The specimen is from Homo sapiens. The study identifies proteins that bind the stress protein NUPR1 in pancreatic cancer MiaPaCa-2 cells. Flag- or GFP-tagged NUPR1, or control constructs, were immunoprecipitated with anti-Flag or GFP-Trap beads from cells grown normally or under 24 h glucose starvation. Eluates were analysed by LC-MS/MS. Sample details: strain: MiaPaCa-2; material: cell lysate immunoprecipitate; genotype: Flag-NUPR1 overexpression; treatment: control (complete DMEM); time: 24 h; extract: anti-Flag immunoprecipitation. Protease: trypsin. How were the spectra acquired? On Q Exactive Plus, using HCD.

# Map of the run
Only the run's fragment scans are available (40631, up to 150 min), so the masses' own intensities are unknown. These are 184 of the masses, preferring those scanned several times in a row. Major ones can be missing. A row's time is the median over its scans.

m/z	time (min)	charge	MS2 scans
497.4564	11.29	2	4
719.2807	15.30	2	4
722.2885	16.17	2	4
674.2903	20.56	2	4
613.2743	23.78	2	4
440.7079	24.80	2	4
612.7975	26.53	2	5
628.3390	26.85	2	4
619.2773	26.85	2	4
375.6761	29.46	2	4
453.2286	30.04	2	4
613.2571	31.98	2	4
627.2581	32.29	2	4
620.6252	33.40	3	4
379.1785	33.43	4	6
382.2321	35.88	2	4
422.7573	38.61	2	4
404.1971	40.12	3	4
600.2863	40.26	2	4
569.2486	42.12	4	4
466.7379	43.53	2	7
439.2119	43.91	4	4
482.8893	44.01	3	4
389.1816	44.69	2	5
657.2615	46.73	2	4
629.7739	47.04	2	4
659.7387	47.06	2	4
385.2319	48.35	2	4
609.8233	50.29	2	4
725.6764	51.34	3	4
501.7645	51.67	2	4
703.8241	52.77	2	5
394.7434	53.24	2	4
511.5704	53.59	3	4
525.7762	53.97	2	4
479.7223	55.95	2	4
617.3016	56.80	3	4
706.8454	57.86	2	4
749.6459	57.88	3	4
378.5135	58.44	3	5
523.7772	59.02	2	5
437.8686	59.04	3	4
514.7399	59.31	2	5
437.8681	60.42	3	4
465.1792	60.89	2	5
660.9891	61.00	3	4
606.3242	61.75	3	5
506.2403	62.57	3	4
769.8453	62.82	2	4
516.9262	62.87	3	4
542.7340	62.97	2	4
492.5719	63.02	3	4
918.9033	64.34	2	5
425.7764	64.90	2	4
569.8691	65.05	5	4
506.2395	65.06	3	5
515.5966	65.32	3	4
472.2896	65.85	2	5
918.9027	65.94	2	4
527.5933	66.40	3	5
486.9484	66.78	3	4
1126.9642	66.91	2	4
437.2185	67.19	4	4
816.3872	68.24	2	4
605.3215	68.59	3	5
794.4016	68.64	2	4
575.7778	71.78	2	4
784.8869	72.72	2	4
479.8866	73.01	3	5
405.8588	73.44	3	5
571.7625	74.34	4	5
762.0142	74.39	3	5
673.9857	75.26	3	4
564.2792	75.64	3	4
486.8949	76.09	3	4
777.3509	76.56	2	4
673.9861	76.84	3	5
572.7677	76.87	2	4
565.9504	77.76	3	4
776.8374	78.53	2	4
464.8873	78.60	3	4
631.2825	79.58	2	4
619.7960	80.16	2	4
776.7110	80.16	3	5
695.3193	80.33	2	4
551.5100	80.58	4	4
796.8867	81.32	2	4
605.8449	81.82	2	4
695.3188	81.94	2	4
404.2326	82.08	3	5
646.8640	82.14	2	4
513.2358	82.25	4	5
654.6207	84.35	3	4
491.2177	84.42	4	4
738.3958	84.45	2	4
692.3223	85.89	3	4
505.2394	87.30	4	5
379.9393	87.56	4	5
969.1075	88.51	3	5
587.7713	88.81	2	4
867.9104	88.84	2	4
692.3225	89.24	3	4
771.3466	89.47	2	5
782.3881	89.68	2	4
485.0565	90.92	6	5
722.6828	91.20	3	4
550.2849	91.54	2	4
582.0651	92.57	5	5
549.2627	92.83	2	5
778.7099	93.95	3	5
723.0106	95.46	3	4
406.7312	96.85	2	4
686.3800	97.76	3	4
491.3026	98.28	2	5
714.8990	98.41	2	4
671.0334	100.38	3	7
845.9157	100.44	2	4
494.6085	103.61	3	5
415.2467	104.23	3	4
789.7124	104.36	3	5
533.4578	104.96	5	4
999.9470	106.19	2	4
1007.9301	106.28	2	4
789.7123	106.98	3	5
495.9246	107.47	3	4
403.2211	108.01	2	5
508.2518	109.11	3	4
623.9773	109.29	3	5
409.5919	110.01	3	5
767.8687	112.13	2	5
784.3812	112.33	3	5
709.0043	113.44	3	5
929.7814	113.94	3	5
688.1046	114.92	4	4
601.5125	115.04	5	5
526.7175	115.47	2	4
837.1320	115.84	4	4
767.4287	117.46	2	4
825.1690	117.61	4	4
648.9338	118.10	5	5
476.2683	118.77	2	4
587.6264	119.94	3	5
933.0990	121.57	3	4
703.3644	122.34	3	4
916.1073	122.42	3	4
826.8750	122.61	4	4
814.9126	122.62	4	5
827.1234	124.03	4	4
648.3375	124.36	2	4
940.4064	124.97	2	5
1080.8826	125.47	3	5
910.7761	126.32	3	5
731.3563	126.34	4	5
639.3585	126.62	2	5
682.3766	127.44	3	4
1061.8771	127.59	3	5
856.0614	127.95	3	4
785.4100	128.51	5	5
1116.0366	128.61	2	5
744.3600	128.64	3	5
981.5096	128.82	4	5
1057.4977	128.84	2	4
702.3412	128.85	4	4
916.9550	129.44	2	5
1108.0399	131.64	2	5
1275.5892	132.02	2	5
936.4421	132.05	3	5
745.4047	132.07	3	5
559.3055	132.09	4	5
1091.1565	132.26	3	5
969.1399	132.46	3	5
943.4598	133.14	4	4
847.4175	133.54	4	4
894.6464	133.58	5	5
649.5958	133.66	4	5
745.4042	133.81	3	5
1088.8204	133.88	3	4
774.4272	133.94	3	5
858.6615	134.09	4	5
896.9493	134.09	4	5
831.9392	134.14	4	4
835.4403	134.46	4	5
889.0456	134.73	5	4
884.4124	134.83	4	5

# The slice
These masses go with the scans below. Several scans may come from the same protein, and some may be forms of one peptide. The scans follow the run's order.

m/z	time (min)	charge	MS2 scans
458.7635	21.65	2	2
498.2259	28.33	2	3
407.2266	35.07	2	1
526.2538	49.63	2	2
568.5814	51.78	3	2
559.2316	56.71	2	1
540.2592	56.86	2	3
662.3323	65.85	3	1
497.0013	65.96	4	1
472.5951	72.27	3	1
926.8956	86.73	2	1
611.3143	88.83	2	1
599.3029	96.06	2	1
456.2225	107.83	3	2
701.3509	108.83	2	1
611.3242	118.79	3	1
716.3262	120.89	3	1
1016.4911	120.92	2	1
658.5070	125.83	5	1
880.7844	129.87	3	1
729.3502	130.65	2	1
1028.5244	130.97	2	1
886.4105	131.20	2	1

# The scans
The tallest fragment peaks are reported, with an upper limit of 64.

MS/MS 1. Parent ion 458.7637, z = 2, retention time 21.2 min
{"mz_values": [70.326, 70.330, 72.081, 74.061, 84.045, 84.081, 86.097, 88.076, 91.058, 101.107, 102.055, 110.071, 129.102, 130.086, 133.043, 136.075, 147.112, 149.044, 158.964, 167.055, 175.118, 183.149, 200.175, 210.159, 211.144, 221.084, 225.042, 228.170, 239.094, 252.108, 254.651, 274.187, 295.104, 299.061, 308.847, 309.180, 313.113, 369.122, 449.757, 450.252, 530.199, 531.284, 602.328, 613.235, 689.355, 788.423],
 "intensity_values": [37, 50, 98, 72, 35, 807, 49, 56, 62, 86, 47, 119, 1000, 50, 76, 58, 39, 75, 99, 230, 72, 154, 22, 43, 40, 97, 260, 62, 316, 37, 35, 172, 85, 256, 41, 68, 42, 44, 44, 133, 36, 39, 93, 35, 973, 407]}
Proposed peptide: KVSAQEVR (prob. 99%)
Source protein: Ezrin (EZR, P15311)
Fragment ions: 72.081 [Imm-V], 84.045 [Imm-E-H2O], 84.081 [Imm-K-NH3], 101.107 [a1], 102.055 [Imm-E], 175.118 [y1], 200.175 [a2], 210.159 [b2-H2O], 211.144 [b2-NH3], 228.170 [b2], 274.187 [y2], 449.757 [precursor-H2O²⁺], 450.252 [precursor-NH3²⁺], 531.284 [y4], 602.328 [y5], 689.355 [y6], 788.423 [y7]

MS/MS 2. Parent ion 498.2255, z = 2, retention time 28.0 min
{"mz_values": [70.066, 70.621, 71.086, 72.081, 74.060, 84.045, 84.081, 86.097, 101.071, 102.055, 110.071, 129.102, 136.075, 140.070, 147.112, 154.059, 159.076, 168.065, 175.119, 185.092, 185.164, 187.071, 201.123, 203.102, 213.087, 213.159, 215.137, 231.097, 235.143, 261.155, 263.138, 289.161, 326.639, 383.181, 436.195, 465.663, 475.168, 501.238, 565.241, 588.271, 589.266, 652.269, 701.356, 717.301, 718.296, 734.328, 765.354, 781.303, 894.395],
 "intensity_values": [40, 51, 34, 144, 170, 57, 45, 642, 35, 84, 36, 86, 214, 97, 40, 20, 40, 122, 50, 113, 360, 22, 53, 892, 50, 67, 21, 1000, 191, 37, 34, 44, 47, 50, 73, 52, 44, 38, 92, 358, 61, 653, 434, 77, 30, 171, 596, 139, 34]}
Proposed peptide: TEISEM(+15.99)NR (prob. 99%)
Source protein: Keratin, type II cytoskeletal 8 (KRT8, P05787) (or a close relative)
Fragment ions: 74.060 [a1], 84.045 [Imm-E-H2O], 86.097 [Imm-L/I], 102.055 [Imm-E], 175.119 [y1], 201.123 [internal-IS], 203.102 [a2], 213.087 [b2-H2O], 231.097 [b2], 289.161 [y2], 326.639 [y5²⁺], 383.181 [y6²⁺], 436.195 [y3], 501.238 [y4-CH4SO], 565.241 [y4], 588.271 [y5-CH4SO], 652.269 [y5], 701.356 [y6-CH4SO], 765.354 [y6], 894.395 [y7]

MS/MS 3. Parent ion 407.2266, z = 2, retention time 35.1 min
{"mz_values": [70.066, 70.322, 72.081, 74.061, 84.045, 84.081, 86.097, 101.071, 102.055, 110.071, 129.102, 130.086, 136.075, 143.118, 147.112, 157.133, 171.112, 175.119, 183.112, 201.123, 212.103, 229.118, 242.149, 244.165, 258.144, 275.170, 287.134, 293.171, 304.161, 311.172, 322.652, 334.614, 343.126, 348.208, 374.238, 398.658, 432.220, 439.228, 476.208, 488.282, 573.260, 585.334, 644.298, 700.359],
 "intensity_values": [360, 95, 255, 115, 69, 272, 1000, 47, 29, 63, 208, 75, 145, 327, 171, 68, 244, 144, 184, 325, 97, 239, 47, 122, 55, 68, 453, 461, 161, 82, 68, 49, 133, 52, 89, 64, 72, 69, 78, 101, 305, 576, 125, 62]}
Proposed peptide: LDPNVQK (prob. 99%)
Source protein: Parafibromin (CDC73, Q6P1J9)
Fragment ions: 70.066 [Imm-P], 72.081 [Imm-V], 84.045 [Imm-Q-NH3], 84.081 [Imm-K-NH3], 86.097 [Imm-L/I], 101.071 [Imm-Q], 129.102 [y1-H2O], 130.086 [y1-NH3], 147.112 [y1], 201.123 [a2], 212.103 [internal-PN], 229.118 [b2], 258.144 [y2-NH3], 275.170 [y2], 293.171 [y5²⁺], 311.172 [internal-PNV], 374.238 [y3], 439.228 [internal-PNVQ], 488.282 [y4], 585.334 [y5], 700.359 [y6]
Apparently also in the isolation window: GIAPGDER, 2+, precursor 407.71. Ions: 171.112 [b2], 175.119 [y1], 242.149 [b3], 304.161 [y2], 476.208 [y4], 573.260 [y5], 644.298 [y6]

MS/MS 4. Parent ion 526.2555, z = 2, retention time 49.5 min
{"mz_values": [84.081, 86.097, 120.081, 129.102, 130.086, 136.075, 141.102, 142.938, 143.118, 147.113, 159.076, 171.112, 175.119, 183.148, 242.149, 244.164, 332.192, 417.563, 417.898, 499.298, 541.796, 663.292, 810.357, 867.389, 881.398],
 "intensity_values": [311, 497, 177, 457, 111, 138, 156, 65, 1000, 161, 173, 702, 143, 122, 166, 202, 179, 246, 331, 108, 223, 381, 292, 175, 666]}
Proposed peptide: AVAFSEDGQK (prob. 99%)
Source protein: WD repeat-containing protein 55 (WDR55, Q9H6Y2)
Fragment ions: 84.081 [Imm-K-NH3], 120.081 [Imm-F], 129.102 [y1-H2O], 130.086 [y1-NH3], 143.118 [a2], 147.113 [y1], 171.112 [b2], 242.149 [b3], 332.192 [y3], 663.292 [y6], 810.357 [y7], 881.398 [y8]

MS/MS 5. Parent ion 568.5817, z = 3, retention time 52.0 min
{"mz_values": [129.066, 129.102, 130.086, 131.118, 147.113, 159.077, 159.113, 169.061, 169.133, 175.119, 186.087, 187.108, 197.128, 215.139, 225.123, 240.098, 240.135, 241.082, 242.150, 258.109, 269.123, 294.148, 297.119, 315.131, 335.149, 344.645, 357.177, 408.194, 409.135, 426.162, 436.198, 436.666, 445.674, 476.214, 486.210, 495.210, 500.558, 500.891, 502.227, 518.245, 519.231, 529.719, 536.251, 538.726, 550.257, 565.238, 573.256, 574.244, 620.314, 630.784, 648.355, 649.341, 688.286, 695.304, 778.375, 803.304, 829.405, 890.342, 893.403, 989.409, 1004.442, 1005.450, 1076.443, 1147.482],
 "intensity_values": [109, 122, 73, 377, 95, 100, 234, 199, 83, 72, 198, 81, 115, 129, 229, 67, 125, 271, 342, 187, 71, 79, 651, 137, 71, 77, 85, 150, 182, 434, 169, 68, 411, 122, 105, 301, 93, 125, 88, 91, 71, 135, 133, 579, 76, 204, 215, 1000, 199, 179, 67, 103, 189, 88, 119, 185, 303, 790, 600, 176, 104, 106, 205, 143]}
Proposed peptide: EGQEIASVSDDHTC(+57.02)R (prob. 99%)
Source protein: Nucleoporin Nup37 (NUP37, Q8NFH4)
Fragment ions: 159.077 [a2], 159.113 [internal-SV-CO], 169.061 [b2-H2O], 175.119 [y1], 186.087 [internal-GQ], 187.108 [internal-SV], 240.098 [internal-QE-H2O], 258.109 [internal-QE], 297.119 [b3-H2O], 315.131 [b3], 335.149 [y2], 344.645 [y5²⁺], 426.162 [b4-H2O], 436.198 [y3], 436.666 [y7-H2O²⁺], 445.674 [y7²⁺], 495.210 [y8²⁺], 529.719 [y9-H2O²⁺], 538.726 [y9²⁺], 565.238 [y10-H2O²⁺], 573.256 [y4], 574.244 [y10²⁺], 630.784 [y11²⁺], 688.286 [y5], 695.304 [y12²⁺], 803.304 [y6], 890.342 [y7], 989.409 [y8], 1076.443 [y9], 1147.482 [y10]

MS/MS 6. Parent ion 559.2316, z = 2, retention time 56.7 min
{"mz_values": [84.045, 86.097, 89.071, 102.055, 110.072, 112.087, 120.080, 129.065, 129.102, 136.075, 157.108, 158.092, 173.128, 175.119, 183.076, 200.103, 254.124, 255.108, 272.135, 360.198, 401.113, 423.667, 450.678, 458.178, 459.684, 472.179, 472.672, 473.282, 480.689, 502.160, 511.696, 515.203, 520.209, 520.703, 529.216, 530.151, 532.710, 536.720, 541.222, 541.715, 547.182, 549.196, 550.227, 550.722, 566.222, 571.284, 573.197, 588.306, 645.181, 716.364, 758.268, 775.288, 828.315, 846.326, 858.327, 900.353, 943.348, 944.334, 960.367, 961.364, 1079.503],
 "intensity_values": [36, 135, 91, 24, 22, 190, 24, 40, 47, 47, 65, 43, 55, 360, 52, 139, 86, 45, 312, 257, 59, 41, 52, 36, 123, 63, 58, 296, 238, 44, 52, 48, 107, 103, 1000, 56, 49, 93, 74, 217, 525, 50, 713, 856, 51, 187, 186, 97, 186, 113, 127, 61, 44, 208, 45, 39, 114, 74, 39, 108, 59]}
Proposed peptide: AQYEDIANR and a calcium ion in place of two protons (+37.947 Da), position not fixed by the fragments (prob. 90%)
Source protein: Keratin, type II cytoskeletal 8 (KRT8, P05787) (or a close relative)
Fragment ions: 84.045 [Imm-Q-NH3], 86.097 [Imm-L/I], 112.087 [Imm-R-NH3], 136.075 [Imm-Y], 157.108 [y1-H2O], 158.092 [y1-NH3], 175.119 [y1], 183.076 [b2-NH3], 200.103 [b2], 272.135 [y2-NH3], 360.198 [y3], 450.678 [y7-H2O²⁺], 459.684 [y7²⁺], 473.282 [y4], 502.160 [a4], 515.203 [y8-NH3²⁺], 530.151 [b4], 550.227 [precursor-H2O²⁺], 550.722 [precursor-NH3²⁺], 571.284 [y5-NH3], 588.306 [y5], 645.181 [b5], 758.268 [b6], 900.353 [y7-H2O], 943.348 [b8]

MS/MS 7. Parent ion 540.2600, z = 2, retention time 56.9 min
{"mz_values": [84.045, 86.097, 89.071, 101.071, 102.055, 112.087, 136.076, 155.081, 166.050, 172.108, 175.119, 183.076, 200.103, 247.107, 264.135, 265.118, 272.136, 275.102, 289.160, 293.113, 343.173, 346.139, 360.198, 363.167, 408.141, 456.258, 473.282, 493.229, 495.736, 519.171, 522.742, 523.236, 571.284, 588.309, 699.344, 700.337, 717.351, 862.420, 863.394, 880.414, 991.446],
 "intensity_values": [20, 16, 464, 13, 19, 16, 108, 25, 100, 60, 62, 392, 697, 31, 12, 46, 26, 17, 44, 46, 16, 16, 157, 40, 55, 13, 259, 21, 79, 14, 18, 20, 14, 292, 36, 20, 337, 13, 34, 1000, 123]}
Relative to scan 6, this peptide measures about 37.94 Da lighter. Recurring here: that scan's b2, y1, y3, y4 and y5.
Proposed peptide: AQYEDIANR (prob. 99%)
Source protein: Keratin, type II cytoskeletal 8 (KRT8, P05787) (or a close relative)
Fragment ions: 84.045 [Imm-E-H2O], 86.097 [Imm-L/I], 101.071 [Imm-Q], 102.055 [Imm-E], 112.087 [Imm-R-NH3], 136.076 [Imm-Y], 172.108 [a2], 175.119 [y1], 183.076 [b2-NH3], 200.103 [b2], 265.118 [internal-YE-CO], 272.136 [y2-NH3], 275.102 [internal-YE-H2O], 289.160 [y2], 293.113 [internal-YE], 343.173 [y3-NH3], 346.139 [b3-NH3], 360.198 [y3], 363.167 [b3], 408.141 [internal-YED], 456.258 [y4-NH3], 473.282 [y4], 495.736 [y8-H2O²⁺], 571.284 [y5-NH3], 588.309 [y5], 699.344 [y6-H2O], 717.351 [y6], 863.394 [y7-NH3], 880.414 [y7], 991.446 [y8-NH3]

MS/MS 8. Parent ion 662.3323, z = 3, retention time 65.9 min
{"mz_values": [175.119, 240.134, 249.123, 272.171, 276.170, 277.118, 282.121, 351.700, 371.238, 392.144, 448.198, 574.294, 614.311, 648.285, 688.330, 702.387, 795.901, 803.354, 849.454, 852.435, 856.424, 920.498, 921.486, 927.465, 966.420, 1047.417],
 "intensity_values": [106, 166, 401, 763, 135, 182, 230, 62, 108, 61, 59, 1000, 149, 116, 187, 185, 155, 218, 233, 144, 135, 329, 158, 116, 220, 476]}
Proposed peptide: GSHLDQGEAAVAFKPTSNR (prob. 99%)
Source protein: Epidermal growth factor receptor kinase substrate 8 (EPS8, Q12929)
Fragment ions: 175.119 [y1], 276.170 [internal-FK], 282.121 [b3], 351.700 [y6²⁺], 448.198 [b9²⁺], 574.294 [y5], 614.311 [y17³⁺], 702.387 [y6], 795.901 [y15²⁺], 849.454 [y7], 852.435 [y16²⁺], 920.498 [y8], 966.420 [b10]

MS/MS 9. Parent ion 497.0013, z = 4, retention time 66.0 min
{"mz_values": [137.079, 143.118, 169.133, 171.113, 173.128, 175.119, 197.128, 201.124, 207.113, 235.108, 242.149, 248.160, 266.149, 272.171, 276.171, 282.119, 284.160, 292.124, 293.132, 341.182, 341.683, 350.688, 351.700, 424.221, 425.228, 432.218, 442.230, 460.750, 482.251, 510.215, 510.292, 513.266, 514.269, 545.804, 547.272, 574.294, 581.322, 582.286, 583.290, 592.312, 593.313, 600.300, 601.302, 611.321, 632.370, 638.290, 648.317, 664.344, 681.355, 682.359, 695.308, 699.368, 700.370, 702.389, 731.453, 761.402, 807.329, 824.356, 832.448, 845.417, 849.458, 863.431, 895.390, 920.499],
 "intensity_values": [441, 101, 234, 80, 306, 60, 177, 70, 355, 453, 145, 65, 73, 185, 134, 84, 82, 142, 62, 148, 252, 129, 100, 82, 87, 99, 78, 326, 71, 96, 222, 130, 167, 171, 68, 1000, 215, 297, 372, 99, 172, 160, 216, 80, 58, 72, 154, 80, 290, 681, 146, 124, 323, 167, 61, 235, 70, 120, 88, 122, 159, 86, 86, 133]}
The same neutral mass as scan 8, in a different charge state and at about the same time. Shared peaks include that scan's b3, y1, y5, y6, y6²⁺, y7 and y8.
Proposed peptide: GSHLDQGEAAVAFKPTSNR (prob. 99%)
Source protein: Epidermal growth factor receptor kinase substrate 8 (EPS8, Q12929)
Fragment ions: 175.119 [y1], 242.149 [internal-AAV], 282.119 [b3], 351.700 [y6²⁺], 425.228 [y7²⁺], 460.750 [y8²⁺], 545.804 [y10²⁺], 574.294 [y5], 581.322 [y11²⁺], 638.290 [b6], 695.308 [b7], 702.389 [y6], 807.329 [b8-NH3], 824.356 [b8], 849.458 [y7], 895.390 [b9], 920.499 [y8]

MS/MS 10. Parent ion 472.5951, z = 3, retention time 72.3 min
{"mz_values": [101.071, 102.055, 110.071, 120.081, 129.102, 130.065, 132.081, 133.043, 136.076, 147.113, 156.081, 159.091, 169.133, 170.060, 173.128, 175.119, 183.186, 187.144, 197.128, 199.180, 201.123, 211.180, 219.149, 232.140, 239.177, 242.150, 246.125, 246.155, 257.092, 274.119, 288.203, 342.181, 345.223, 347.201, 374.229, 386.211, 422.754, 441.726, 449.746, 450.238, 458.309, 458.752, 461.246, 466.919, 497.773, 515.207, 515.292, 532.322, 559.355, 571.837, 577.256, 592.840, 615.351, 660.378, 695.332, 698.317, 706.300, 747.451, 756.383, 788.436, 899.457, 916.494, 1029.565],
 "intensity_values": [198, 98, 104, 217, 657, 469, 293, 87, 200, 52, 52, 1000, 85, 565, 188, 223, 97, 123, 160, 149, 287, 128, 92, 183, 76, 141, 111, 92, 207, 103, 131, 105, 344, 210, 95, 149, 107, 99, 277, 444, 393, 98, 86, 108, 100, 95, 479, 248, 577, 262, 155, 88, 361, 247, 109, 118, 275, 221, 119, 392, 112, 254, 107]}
Proposed peptide: WSLLQQQK(+57.02)TAR (prob. 90%)
Source protein: Keratin, type II cytoskeletal 8 (KRT8, P05787) (or a close relative)
Fragment ions: 101.071 [Imm-Q], 159.091 [Imm-W], 175.119 [y1], 246.125 [a2], 246.155 [y2], 274.119 [b2], 347.201 [y3], 386.211 [y6-NH3²⁺], 449.746 [y7-H2O²⁺], 450.238 [y7-NH3²⁺], 458.752 [y7²⁺], 466.919 [precursor-NH3³⁺], 515.292 [y8²⁺], 532.322 [y4], 571.837 [y9²⁺], 615.351 [y10²⁺], 660.378 [y5], 788.436 [y6], 916.494 [y7]

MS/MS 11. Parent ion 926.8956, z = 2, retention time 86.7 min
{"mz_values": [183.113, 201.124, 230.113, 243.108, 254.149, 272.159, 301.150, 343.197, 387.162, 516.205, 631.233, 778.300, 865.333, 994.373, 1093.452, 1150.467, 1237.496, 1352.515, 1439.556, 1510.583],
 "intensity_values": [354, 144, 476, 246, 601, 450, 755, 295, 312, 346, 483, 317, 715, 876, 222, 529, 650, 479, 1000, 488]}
Proposed peptide: ISAAASDSGVESFDEGSSH (prob. 99%)
Source protein: Epidermal growth factor receptor kinase substrate 8 (EPS8, Q12929)
Fragment ions: 183.113 [b2-H2O], 201.124 [b2], 230.113 [internal-SAA], 243.108 [y2], 254.149 [b3-H2O], 272.159 [b3], 301.150 [internal-SAAA], 343.197 [b4], 387.162 [y4], 516.205 [y5], 631.233 [y6], 778.300 [y7], 865.333 [y8], 994.373 [y9], 1093.452 [y10], 1150.467 [y11], 1237.496 [y12], 1352.515 [y13], 1439.556 [y14], 1510.583 [y15]

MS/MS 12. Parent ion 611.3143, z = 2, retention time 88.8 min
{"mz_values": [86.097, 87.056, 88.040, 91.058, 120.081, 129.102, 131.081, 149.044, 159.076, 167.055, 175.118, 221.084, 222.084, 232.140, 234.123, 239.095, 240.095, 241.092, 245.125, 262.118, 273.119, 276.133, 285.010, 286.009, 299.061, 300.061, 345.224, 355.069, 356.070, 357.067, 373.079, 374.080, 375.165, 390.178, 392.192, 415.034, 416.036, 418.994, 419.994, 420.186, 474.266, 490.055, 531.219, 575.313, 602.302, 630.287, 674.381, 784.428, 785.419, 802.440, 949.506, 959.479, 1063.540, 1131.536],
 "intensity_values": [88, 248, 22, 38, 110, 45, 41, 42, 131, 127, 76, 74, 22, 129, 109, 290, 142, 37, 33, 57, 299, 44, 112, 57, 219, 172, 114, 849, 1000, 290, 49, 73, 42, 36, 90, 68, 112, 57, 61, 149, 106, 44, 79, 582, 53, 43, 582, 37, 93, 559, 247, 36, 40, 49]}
Proposed peptide: TGNFQVTELGR (prob. 99%)
Source protein: U5 small nuclear ribonucleoprotein 200 kDa helicase (SNRNP200, O75643)
Fragment ions: 86.097 [Imm-L/I], 87.056 [Imm-N], 120.081 [Imm-F], 131.081 [a2], 159.076 [b2], 175.118 [y1], 232.140 [y2], 234.123 [internal-NF-CO], 245.125 [a3], 262.118 [internal-NF], 273.119 [b3], 276.133 [internal-FQ], 345.224 [y3], 390.178 [internal-NFQ], 392.192 [a4], 420.186 [b4], 474.266 [y4], 531.219 [b5-NH3], 575.313 [y5], 602.302 [precursor-H2O²⁺], 630.287 [b6-NH3], 674.381 [y6], 784.428 [y7-H2O], 785.419 [y7-NH3], 802.440 [y7], 949.506 [y8]

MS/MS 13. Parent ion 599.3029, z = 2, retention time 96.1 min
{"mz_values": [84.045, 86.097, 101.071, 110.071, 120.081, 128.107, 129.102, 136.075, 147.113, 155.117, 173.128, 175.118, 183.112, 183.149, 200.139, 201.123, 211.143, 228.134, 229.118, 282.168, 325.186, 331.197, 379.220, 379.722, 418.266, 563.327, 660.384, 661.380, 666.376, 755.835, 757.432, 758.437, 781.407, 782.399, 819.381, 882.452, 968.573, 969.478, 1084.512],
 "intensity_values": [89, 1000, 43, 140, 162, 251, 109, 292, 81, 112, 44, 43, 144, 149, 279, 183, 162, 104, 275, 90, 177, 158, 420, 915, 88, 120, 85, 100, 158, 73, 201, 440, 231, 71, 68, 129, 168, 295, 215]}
Proposed peptide: LDSTDFTGTIK (prob. 99%)
Source protein: Transferrin receptor protein 1 (TFRC, P02786)
Fragment ions: 86.097 [Imm-L/I], 120.081 [Imm-F], 129.102 [y1-H2O], 147.113 [y1], 201.123 [a2], 229.118 [b2], 418.266 [y4], 666.376 [y6], 781.407 [y7], 882.452 [y8], 969.478 [y9], 1084.512 [y10]

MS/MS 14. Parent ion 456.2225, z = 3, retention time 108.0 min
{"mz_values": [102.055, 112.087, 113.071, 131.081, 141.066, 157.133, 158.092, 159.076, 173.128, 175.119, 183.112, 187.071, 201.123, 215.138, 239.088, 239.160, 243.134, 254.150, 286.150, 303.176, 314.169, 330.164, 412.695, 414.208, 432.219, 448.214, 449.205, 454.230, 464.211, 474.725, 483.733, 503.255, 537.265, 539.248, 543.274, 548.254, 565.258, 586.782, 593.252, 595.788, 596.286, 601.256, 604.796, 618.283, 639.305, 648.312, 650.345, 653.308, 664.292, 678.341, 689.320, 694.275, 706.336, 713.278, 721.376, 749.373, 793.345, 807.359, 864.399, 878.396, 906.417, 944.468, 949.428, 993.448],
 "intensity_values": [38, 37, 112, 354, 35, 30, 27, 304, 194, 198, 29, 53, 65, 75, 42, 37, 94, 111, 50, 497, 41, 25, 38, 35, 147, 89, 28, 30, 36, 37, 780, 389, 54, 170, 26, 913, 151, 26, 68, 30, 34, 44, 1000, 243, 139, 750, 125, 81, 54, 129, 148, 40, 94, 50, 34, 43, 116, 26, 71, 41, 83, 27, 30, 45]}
Proposed peptide: unknown

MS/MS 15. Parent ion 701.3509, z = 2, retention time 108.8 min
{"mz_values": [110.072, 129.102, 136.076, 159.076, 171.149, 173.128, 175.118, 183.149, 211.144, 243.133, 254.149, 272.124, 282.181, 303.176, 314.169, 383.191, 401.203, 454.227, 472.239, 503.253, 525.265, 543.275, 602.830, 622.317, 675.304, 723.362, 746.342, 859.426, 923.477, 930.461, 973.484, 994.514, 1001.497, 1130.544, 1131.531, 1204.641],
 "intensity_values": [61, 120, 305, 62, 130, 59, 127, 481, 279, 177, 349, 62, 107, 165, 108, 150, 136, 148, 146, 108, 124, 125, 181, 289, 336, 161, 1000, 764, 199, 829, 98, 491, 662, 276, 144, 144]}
Proposed peptide: ASLEAAIAD(+57.02)AEQR (prob. 70%) / another sequence or form (prob. 30%)
Source protein: Keratin, type II cytoskeletal 8 (KRT8, P05787) (or a close relative), if the peptide is right
Fragment ions: 159.076 [b2], 175.118 [y1], 243.133 [internal-LE], 254.149 [b3-H2O], 272.124 [internal-EAA], 303.176 [y2], 314.169 [internal-LEA], 383.191 [b4-H2O], 401.203 [b4], 454.227 [b5-H2O], 472.239 [b5], 503.253 [y4], 525.265 [b6-H2O], 543.275 [b6], 622.317 [y11²⁺], 675.304 [y5], 746.342 [y6], 859.426 [y7], 930.461 [y8], 1001.497 [y9], 1130.544 [y10]

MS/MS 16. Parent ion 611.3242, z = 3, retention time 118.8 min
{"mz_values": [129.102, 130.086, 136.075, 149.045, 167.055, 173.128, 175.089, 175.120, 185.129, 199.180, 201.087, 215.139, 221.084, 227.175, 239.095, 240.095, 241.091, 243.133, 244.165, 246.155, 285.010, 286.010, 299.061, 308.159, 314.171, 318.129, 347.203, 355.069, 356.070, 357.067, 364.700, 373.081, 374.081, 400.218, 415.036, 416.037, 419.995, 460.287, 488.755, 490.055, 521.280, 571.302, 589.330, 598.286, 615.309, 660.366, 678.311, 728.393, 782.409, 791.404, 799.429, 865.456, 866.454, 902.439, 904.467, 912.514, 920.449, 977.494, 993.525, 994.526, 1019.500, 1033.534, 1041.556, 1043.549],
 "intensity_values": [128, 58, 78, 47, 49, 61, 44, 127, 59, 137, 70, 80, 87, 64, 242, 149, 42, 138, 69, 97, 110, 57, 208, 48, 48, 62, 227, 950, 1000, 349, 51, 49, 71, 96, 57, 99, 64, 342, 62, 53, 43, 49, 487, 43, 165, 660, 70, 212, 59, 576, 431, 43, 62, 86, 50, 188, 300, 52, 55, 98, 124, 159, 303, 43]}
Proposed peptide: KTQEQLALEMAELTAR (prob. 99%)
Source protein: Moesin (MSN, P26038)
Fragment ions: 175.120 [y1], 185.129 [internal-LA], 201.087 [internal-AE], 215.139 [internal-LT], 243.133 [internal-LE], 246.155 [y2], 308.159 [b5²⁺], 314.171 [internal-ALE], 347.203 [y3], 364.700 [b6²⁺], 400.218 [b7²⁺], 460.287 [y4], 521.280 [b9²⁺], 589.330 [y5], 598.286 [b5-NH3], 615.309 [b5], 660.366 [y6], 728.393 [b6], 782.409 [b7-NH3], 791.404 [y7], 799.429 [b7], 902.439 [y8-H2O], 912.514 [b8], 920.449 [y8], 1033.534 [y9], 1041.556 [b9]

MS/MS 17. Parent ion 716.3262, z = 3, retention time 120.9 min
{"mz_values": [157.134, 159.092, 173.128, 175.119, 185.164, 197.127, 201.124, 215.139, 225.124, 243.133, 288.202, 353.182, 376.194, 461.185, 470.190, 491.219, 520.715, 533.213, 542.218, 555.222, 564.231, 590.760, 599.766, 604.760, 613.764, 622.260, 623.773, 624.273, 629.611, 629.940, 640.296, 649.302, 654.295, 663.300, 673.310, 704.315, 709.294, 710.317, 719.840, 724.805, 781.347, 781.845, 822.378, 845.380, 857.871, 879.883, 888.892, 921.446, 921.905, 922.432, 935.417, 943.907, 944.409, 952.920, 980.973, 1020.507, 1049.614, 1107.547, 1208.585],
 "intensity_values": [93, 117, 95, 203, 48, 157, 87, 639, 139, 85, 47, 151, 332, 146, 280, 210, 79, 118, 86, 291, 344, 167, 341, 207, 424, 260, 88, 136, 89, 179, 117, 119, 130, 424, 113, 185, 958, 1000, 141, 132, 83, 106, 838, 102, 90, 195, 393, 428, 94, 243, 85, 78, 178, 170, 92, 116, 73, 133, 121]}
Proposed peptide: ELQSQISDTSVVLSMDNSR, carrying a potassium ion in place of a proton (+37.956 Da) at an undetermined site (prob. 90%)
Source protein: Keratin, type II cytoskeletal 8 (KRT8, P05787) (or a close relative)
Fragment ions: 173.128 [internal-IS-CO], 175.119 [y1], 201.124 [internal-IS], 215.139 [a2], 225.124 [b2-H2O], 243.133 [b2], 353.182 [b3-H2O], 376.194 [y3], 491.219 [y4], 622.260 [y5], 673.310 [y18³⁺], 709.294 [y6], 710.317 [precursor-H2O³⁺], 724.805 [y13²⁺], 781.347 [y14²⁺], 781.845 [y14²⁺ isotope], 822.378 [y7], 845.380 [y15²⁺], 879.883 [y16-H2O²⁺], 888.892 [y16²⁺], 921.446 [y8], 943.907 [y17-H2O²⁺], 944.409 [y17-NH3²⁺], 952.920 [y17²⁺], 1020.507 [y9], 1107.547 [y10], 1208.585 [y11]

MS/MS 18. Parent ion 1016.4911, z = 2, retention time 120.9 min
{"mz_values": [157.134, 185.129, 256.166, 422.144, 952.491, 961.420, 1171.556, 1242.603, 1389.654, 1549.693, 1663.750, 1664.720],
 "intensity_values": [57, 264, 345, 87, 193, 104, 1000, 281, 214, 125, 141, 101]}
Proposed peptide: ALALNC(+57.02)FAPINDQEGAEAK (prob. 90%)
Source protein: E3 ubiquitin-protein ligase UHRF1 (UHRF1, Q96T88)
Fragment ions: 157.134 [a2], 185.129 [b2], 256.166 [b3], 961.420 [y9], 1171.556 [y11], 1242.603 [y12], 1389.654 [y13], 1549.693 [y14], 1663.750 [y15]

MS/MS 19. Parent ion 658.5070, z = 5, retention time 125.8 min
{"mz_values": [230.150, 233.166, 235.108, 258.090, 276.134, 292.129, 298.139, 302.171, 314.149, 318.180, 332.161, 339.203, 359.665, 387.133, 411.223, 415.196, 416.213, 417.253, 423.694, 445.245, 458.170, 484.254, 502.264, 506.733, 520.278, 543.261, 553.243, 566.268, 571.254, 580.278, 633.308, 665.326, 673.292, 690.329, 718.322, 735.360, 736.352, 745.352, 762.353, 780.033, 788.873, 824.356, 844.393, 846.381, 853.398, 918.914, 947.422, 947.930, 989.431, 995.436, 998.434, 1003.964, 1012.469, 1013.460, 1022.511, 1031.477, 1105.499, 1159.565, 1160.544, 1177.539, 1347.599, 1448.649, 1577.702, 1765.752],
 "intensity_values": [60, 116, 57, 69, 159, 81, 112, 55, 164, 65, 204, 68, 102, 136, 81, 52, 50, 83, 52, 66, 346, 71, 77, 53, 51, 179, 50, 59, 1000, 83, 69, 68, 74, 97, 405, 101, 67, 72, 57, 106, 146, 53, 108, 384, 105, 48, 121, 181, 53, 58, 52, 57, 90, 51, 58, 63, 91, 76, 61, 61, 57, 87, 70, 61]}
Proposed peptide: C(+57.02)PEALFQPC(+57.02)FLGM(+15.99)ESC(+57.02)GIHKTTFN(+0.98)SIVK (prob. 50%) / C(+57.02)PEALFQPC(+57.02)FLGM(+15.99)ESC(+57.02)GIHKTTFNSIVK as its M+1 isotope (prob. 5%) / another sequence or form (prob. 45%)
The 1 Da shift has two readings: isotope or deamidation.
Source protein: Putative beta-actin-like protein 3 (POTEKP, Q9BYX7), if the peptide is right
Fragment ions for the leading candidate: 258.090 [b2], 298.139 [internal-PEA], 318.180 [internal-FLG], 387.133 [b3], 411.223 [internal-PEAL], 458.170 [b4], 543.261 [a5], 553.243 [b5-H2O], 571.254 [b5], 690.329 [a6], 718.322 [b6], 846.381 [b7], 1765.752 [b15-H2O]

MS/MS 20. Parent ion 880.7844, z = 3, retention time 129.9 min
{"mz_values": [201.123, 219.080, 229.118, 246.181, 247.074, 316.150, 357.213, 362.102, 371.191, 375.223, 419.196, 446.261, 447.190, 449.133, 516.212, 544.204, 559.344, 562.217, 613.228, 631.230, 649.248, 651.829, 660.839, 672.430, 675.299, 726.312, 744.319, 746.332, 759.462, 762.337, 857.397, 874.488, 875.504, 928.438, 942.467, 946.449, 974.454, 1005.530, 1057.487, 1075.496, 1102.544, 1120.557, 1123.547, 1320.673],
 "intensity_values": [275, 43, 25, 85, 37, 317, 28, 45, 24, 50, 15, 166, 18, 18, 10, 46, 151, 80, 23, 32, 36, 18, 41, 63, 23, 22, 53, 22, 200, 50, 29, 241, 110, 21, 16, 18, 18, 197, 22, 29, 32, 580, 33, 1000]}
Proposed peptide: unknown

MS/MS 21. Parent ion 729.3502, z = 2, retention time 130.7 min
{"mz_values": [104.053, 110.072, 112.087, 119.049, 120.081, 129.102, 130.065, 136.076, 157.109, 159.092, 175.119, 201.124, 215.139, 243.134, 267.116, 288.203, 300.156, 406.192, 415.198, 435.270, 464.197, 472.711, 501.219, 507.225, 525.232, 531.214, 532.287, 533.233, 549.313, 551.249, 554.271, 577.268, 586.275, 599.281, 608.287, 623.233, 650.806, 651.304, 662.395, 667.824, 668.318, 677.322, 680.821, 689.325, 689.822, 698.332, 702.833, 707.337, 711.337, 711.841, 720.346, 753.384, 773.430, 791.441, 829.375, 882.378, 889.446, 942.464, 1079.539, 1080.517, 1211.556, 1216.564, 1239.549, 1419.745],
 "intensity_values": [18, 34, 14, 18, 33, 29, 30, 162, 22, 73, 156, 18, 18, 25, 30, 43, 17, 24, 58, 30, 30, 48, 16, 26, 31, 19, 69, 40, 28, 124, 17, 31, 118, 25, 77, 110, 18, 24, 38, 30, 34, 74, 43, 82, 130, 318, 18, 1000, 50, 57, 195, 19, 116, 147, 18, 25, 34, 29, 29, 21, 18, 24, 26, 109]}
Proposed peptide: LEGLTDEINFLR, carrying a calcium ion in place of two protons (+37.947 Da) at an undetermined site (prob. 90%)
Source protein: Keratin, type II cytoskeletal 8 (KRT8, P05787) (or a close relative)
Fragment ions: 112.087 [Imm-R-NH3], 120.081 [Imm-F], 157.109 [y1-H2O], 175.119 [y1], 215.139 [a2], 243.134 [b2], 288.203 [y2], 300.156 [b3], 435.270 [y3], 464.197 [y7-NH3²⁺], 472.711 [y7²⁺], 532.287 [y4-NH3], 549.313 [y4], 599.281 [y10-H2O²⁺], 608.287 [y10²⁺], 662.395 [y5], 720.346 [precursor-H2O²⁺], 773.430 [y6-H2O], 791.441 [y6]

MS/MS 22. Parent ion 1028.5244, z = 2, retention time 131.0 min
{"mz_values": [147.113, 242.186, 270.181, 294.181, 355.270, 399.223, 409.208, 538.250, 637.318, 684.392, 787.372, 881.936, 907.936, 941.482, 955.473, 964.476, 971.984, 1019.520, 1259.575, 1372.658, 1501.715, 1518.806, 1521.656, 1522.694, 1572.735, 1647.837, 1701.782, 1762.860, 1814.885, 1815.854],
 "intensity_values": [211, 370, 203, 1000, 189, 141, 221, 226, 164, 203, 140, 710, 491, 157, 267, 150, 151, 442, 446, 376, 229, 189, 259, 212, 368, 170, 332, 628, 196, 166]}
Proposed peptide: unassigned

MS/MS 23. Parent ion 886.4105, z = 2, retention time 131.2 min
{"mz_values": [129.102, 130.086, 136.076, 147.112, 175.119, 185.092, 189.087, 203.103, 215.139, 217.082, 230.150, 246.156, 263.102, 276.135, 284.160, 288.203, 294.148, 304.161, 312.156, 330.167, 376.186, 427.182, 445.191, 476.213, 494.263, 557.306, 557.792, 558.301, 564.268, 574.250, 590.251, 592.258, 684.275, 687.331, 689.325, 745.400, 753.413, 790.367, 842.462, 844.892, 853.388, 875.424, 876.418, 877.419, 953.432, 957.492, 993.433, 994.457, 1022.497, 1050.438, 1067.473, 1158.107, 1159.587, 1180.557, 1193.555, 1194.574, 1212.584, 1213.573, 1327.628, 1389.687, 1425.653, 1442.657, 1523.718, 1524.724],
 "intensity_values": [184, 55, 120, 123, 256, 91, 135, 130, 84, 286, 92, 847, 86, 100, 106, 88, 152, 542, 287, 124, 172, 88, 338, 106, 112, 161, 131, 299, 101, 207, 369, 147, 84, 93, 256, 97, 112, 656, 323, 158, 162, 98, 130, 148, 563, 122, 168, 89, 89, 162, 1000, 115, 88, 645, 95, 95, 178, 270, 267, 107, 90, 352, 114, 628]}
Proposed peptide: DTIDFLNYTVNGDER (prob. 99%)
Source protein: Epidermal growth factor receptor kinase substrate 8 (EPS8, Q12929)
Fragment ions: 136.076 [Imm-Y], 175.119 [y1], 189.087 [a2], 215.139 [internal-TI], 217.082 [b2], 263.102 [internal-DF], 304.161 [y2], 312.156 [b3-H2O], 330.167 [b3], 376.186 [internal-IDF], 427.182 [b4-H2O], 445.191 [b4], 476.213 [y4], 564.268 [a5], 574.250 [b5-H2O], 590.251 [y5], 592.258 [b5], 687.331 [b6-H2O], 689.325 [y6], 790.367 [y7], 953.432 [y8], 1050.438 [y9-NH3], 1067.473 [y9], 1180.557 [y10], 1327.628 [y11], 1442.657 [y12]

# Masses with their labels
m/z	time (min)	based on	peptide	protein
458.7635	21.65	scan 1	KVSAQEVR	EZR
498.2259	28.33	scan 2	TEISEM(+15.99)NR	KRT8 (or a close relative)
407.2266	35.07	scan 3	LDPNVQK	CDC73
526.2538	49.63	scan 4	AVAFSEDGQK	WDR55
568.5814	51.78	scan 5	EGQEIASVSDDHTC(+57.02)R	NUP37
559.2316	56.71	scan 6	AQYEDIANR with a calcium ion in place of two protons (+37.947 Da); the site is not settled	KRT8 (or a close relative)
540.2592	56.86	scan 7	AQYEDIANR	KRT8 (or a close relative)
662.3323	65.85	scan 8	GSHLDQGEAAVAFKPTSNR	EPS8
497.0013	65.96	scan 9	GSHLDQGEAAVAFKPTSNR	EPS8
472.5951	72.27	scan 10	WSLLQQQK(+57.02)TAR	KRT8 (or a close relative)
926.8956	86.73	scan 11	ISAAASDSGVESFDEGSSH	EPS8
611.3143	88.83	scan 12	TGNFQVTELGR	SNRNP200
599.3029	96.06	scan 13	LDSTDFTGTIK	TFRC
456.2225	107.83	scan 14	not assigned	-
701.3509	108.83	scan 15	ASLEAAIAD(+57.02)AEQR (uncertain)	KRT8 (or a close relative), if the peptide is right
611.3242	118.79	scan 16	KTQEQLALEMAELTAR	MSN
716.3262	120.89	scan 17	ELQSQISDTSVVLSMDNSR, carrying a potassium ion in place of a proton (+37.956 Da) at an undetermined site	KRT8 (or a close relative)
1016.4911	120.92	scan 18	ALALNC(+57.02)FAPINDQEGAEAK	UHRF1
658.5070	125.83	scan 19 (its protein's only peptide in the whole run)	C(+57.02)PEALFQPC(+57.02)FLGM(+15.99)ESC(+57.02)GIHKTTFN(+0.98)SIVK (uncertain)	POTEKP, if the peptide is right (rests on one peptide)
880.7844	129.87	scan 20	not assigned	-
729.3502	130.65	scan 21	LEGLTDEINFLR with a calcium ion in place of two protons (+37.947 Da) (unlocalised)	KRT8 (or a close relative)
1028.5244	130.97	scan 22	not assigned	-
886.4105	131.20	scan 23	DTIDFLNYTVNGDER	EPS8

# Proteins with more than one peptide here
- Scans 2, 6, 7, 10, 17 and 21: 5 peptides of Keratin, type II cytoskeletal 8 (KRT8, P05787). These scans cover residues 123-133, 214-225, 234-252, 265-273 and 305-312 of its 483 residues. 2 of the peptides could also come from a close relative. Scan 15 may belong here too.
- Scans 8, 9, 11 and 23: 3 peptides of Epidermal growth factor receptor kinase substrate 8 (EPS8, Q12929). These scans cover residues 389-403, 501-519 and 804-822 of its 822 residues.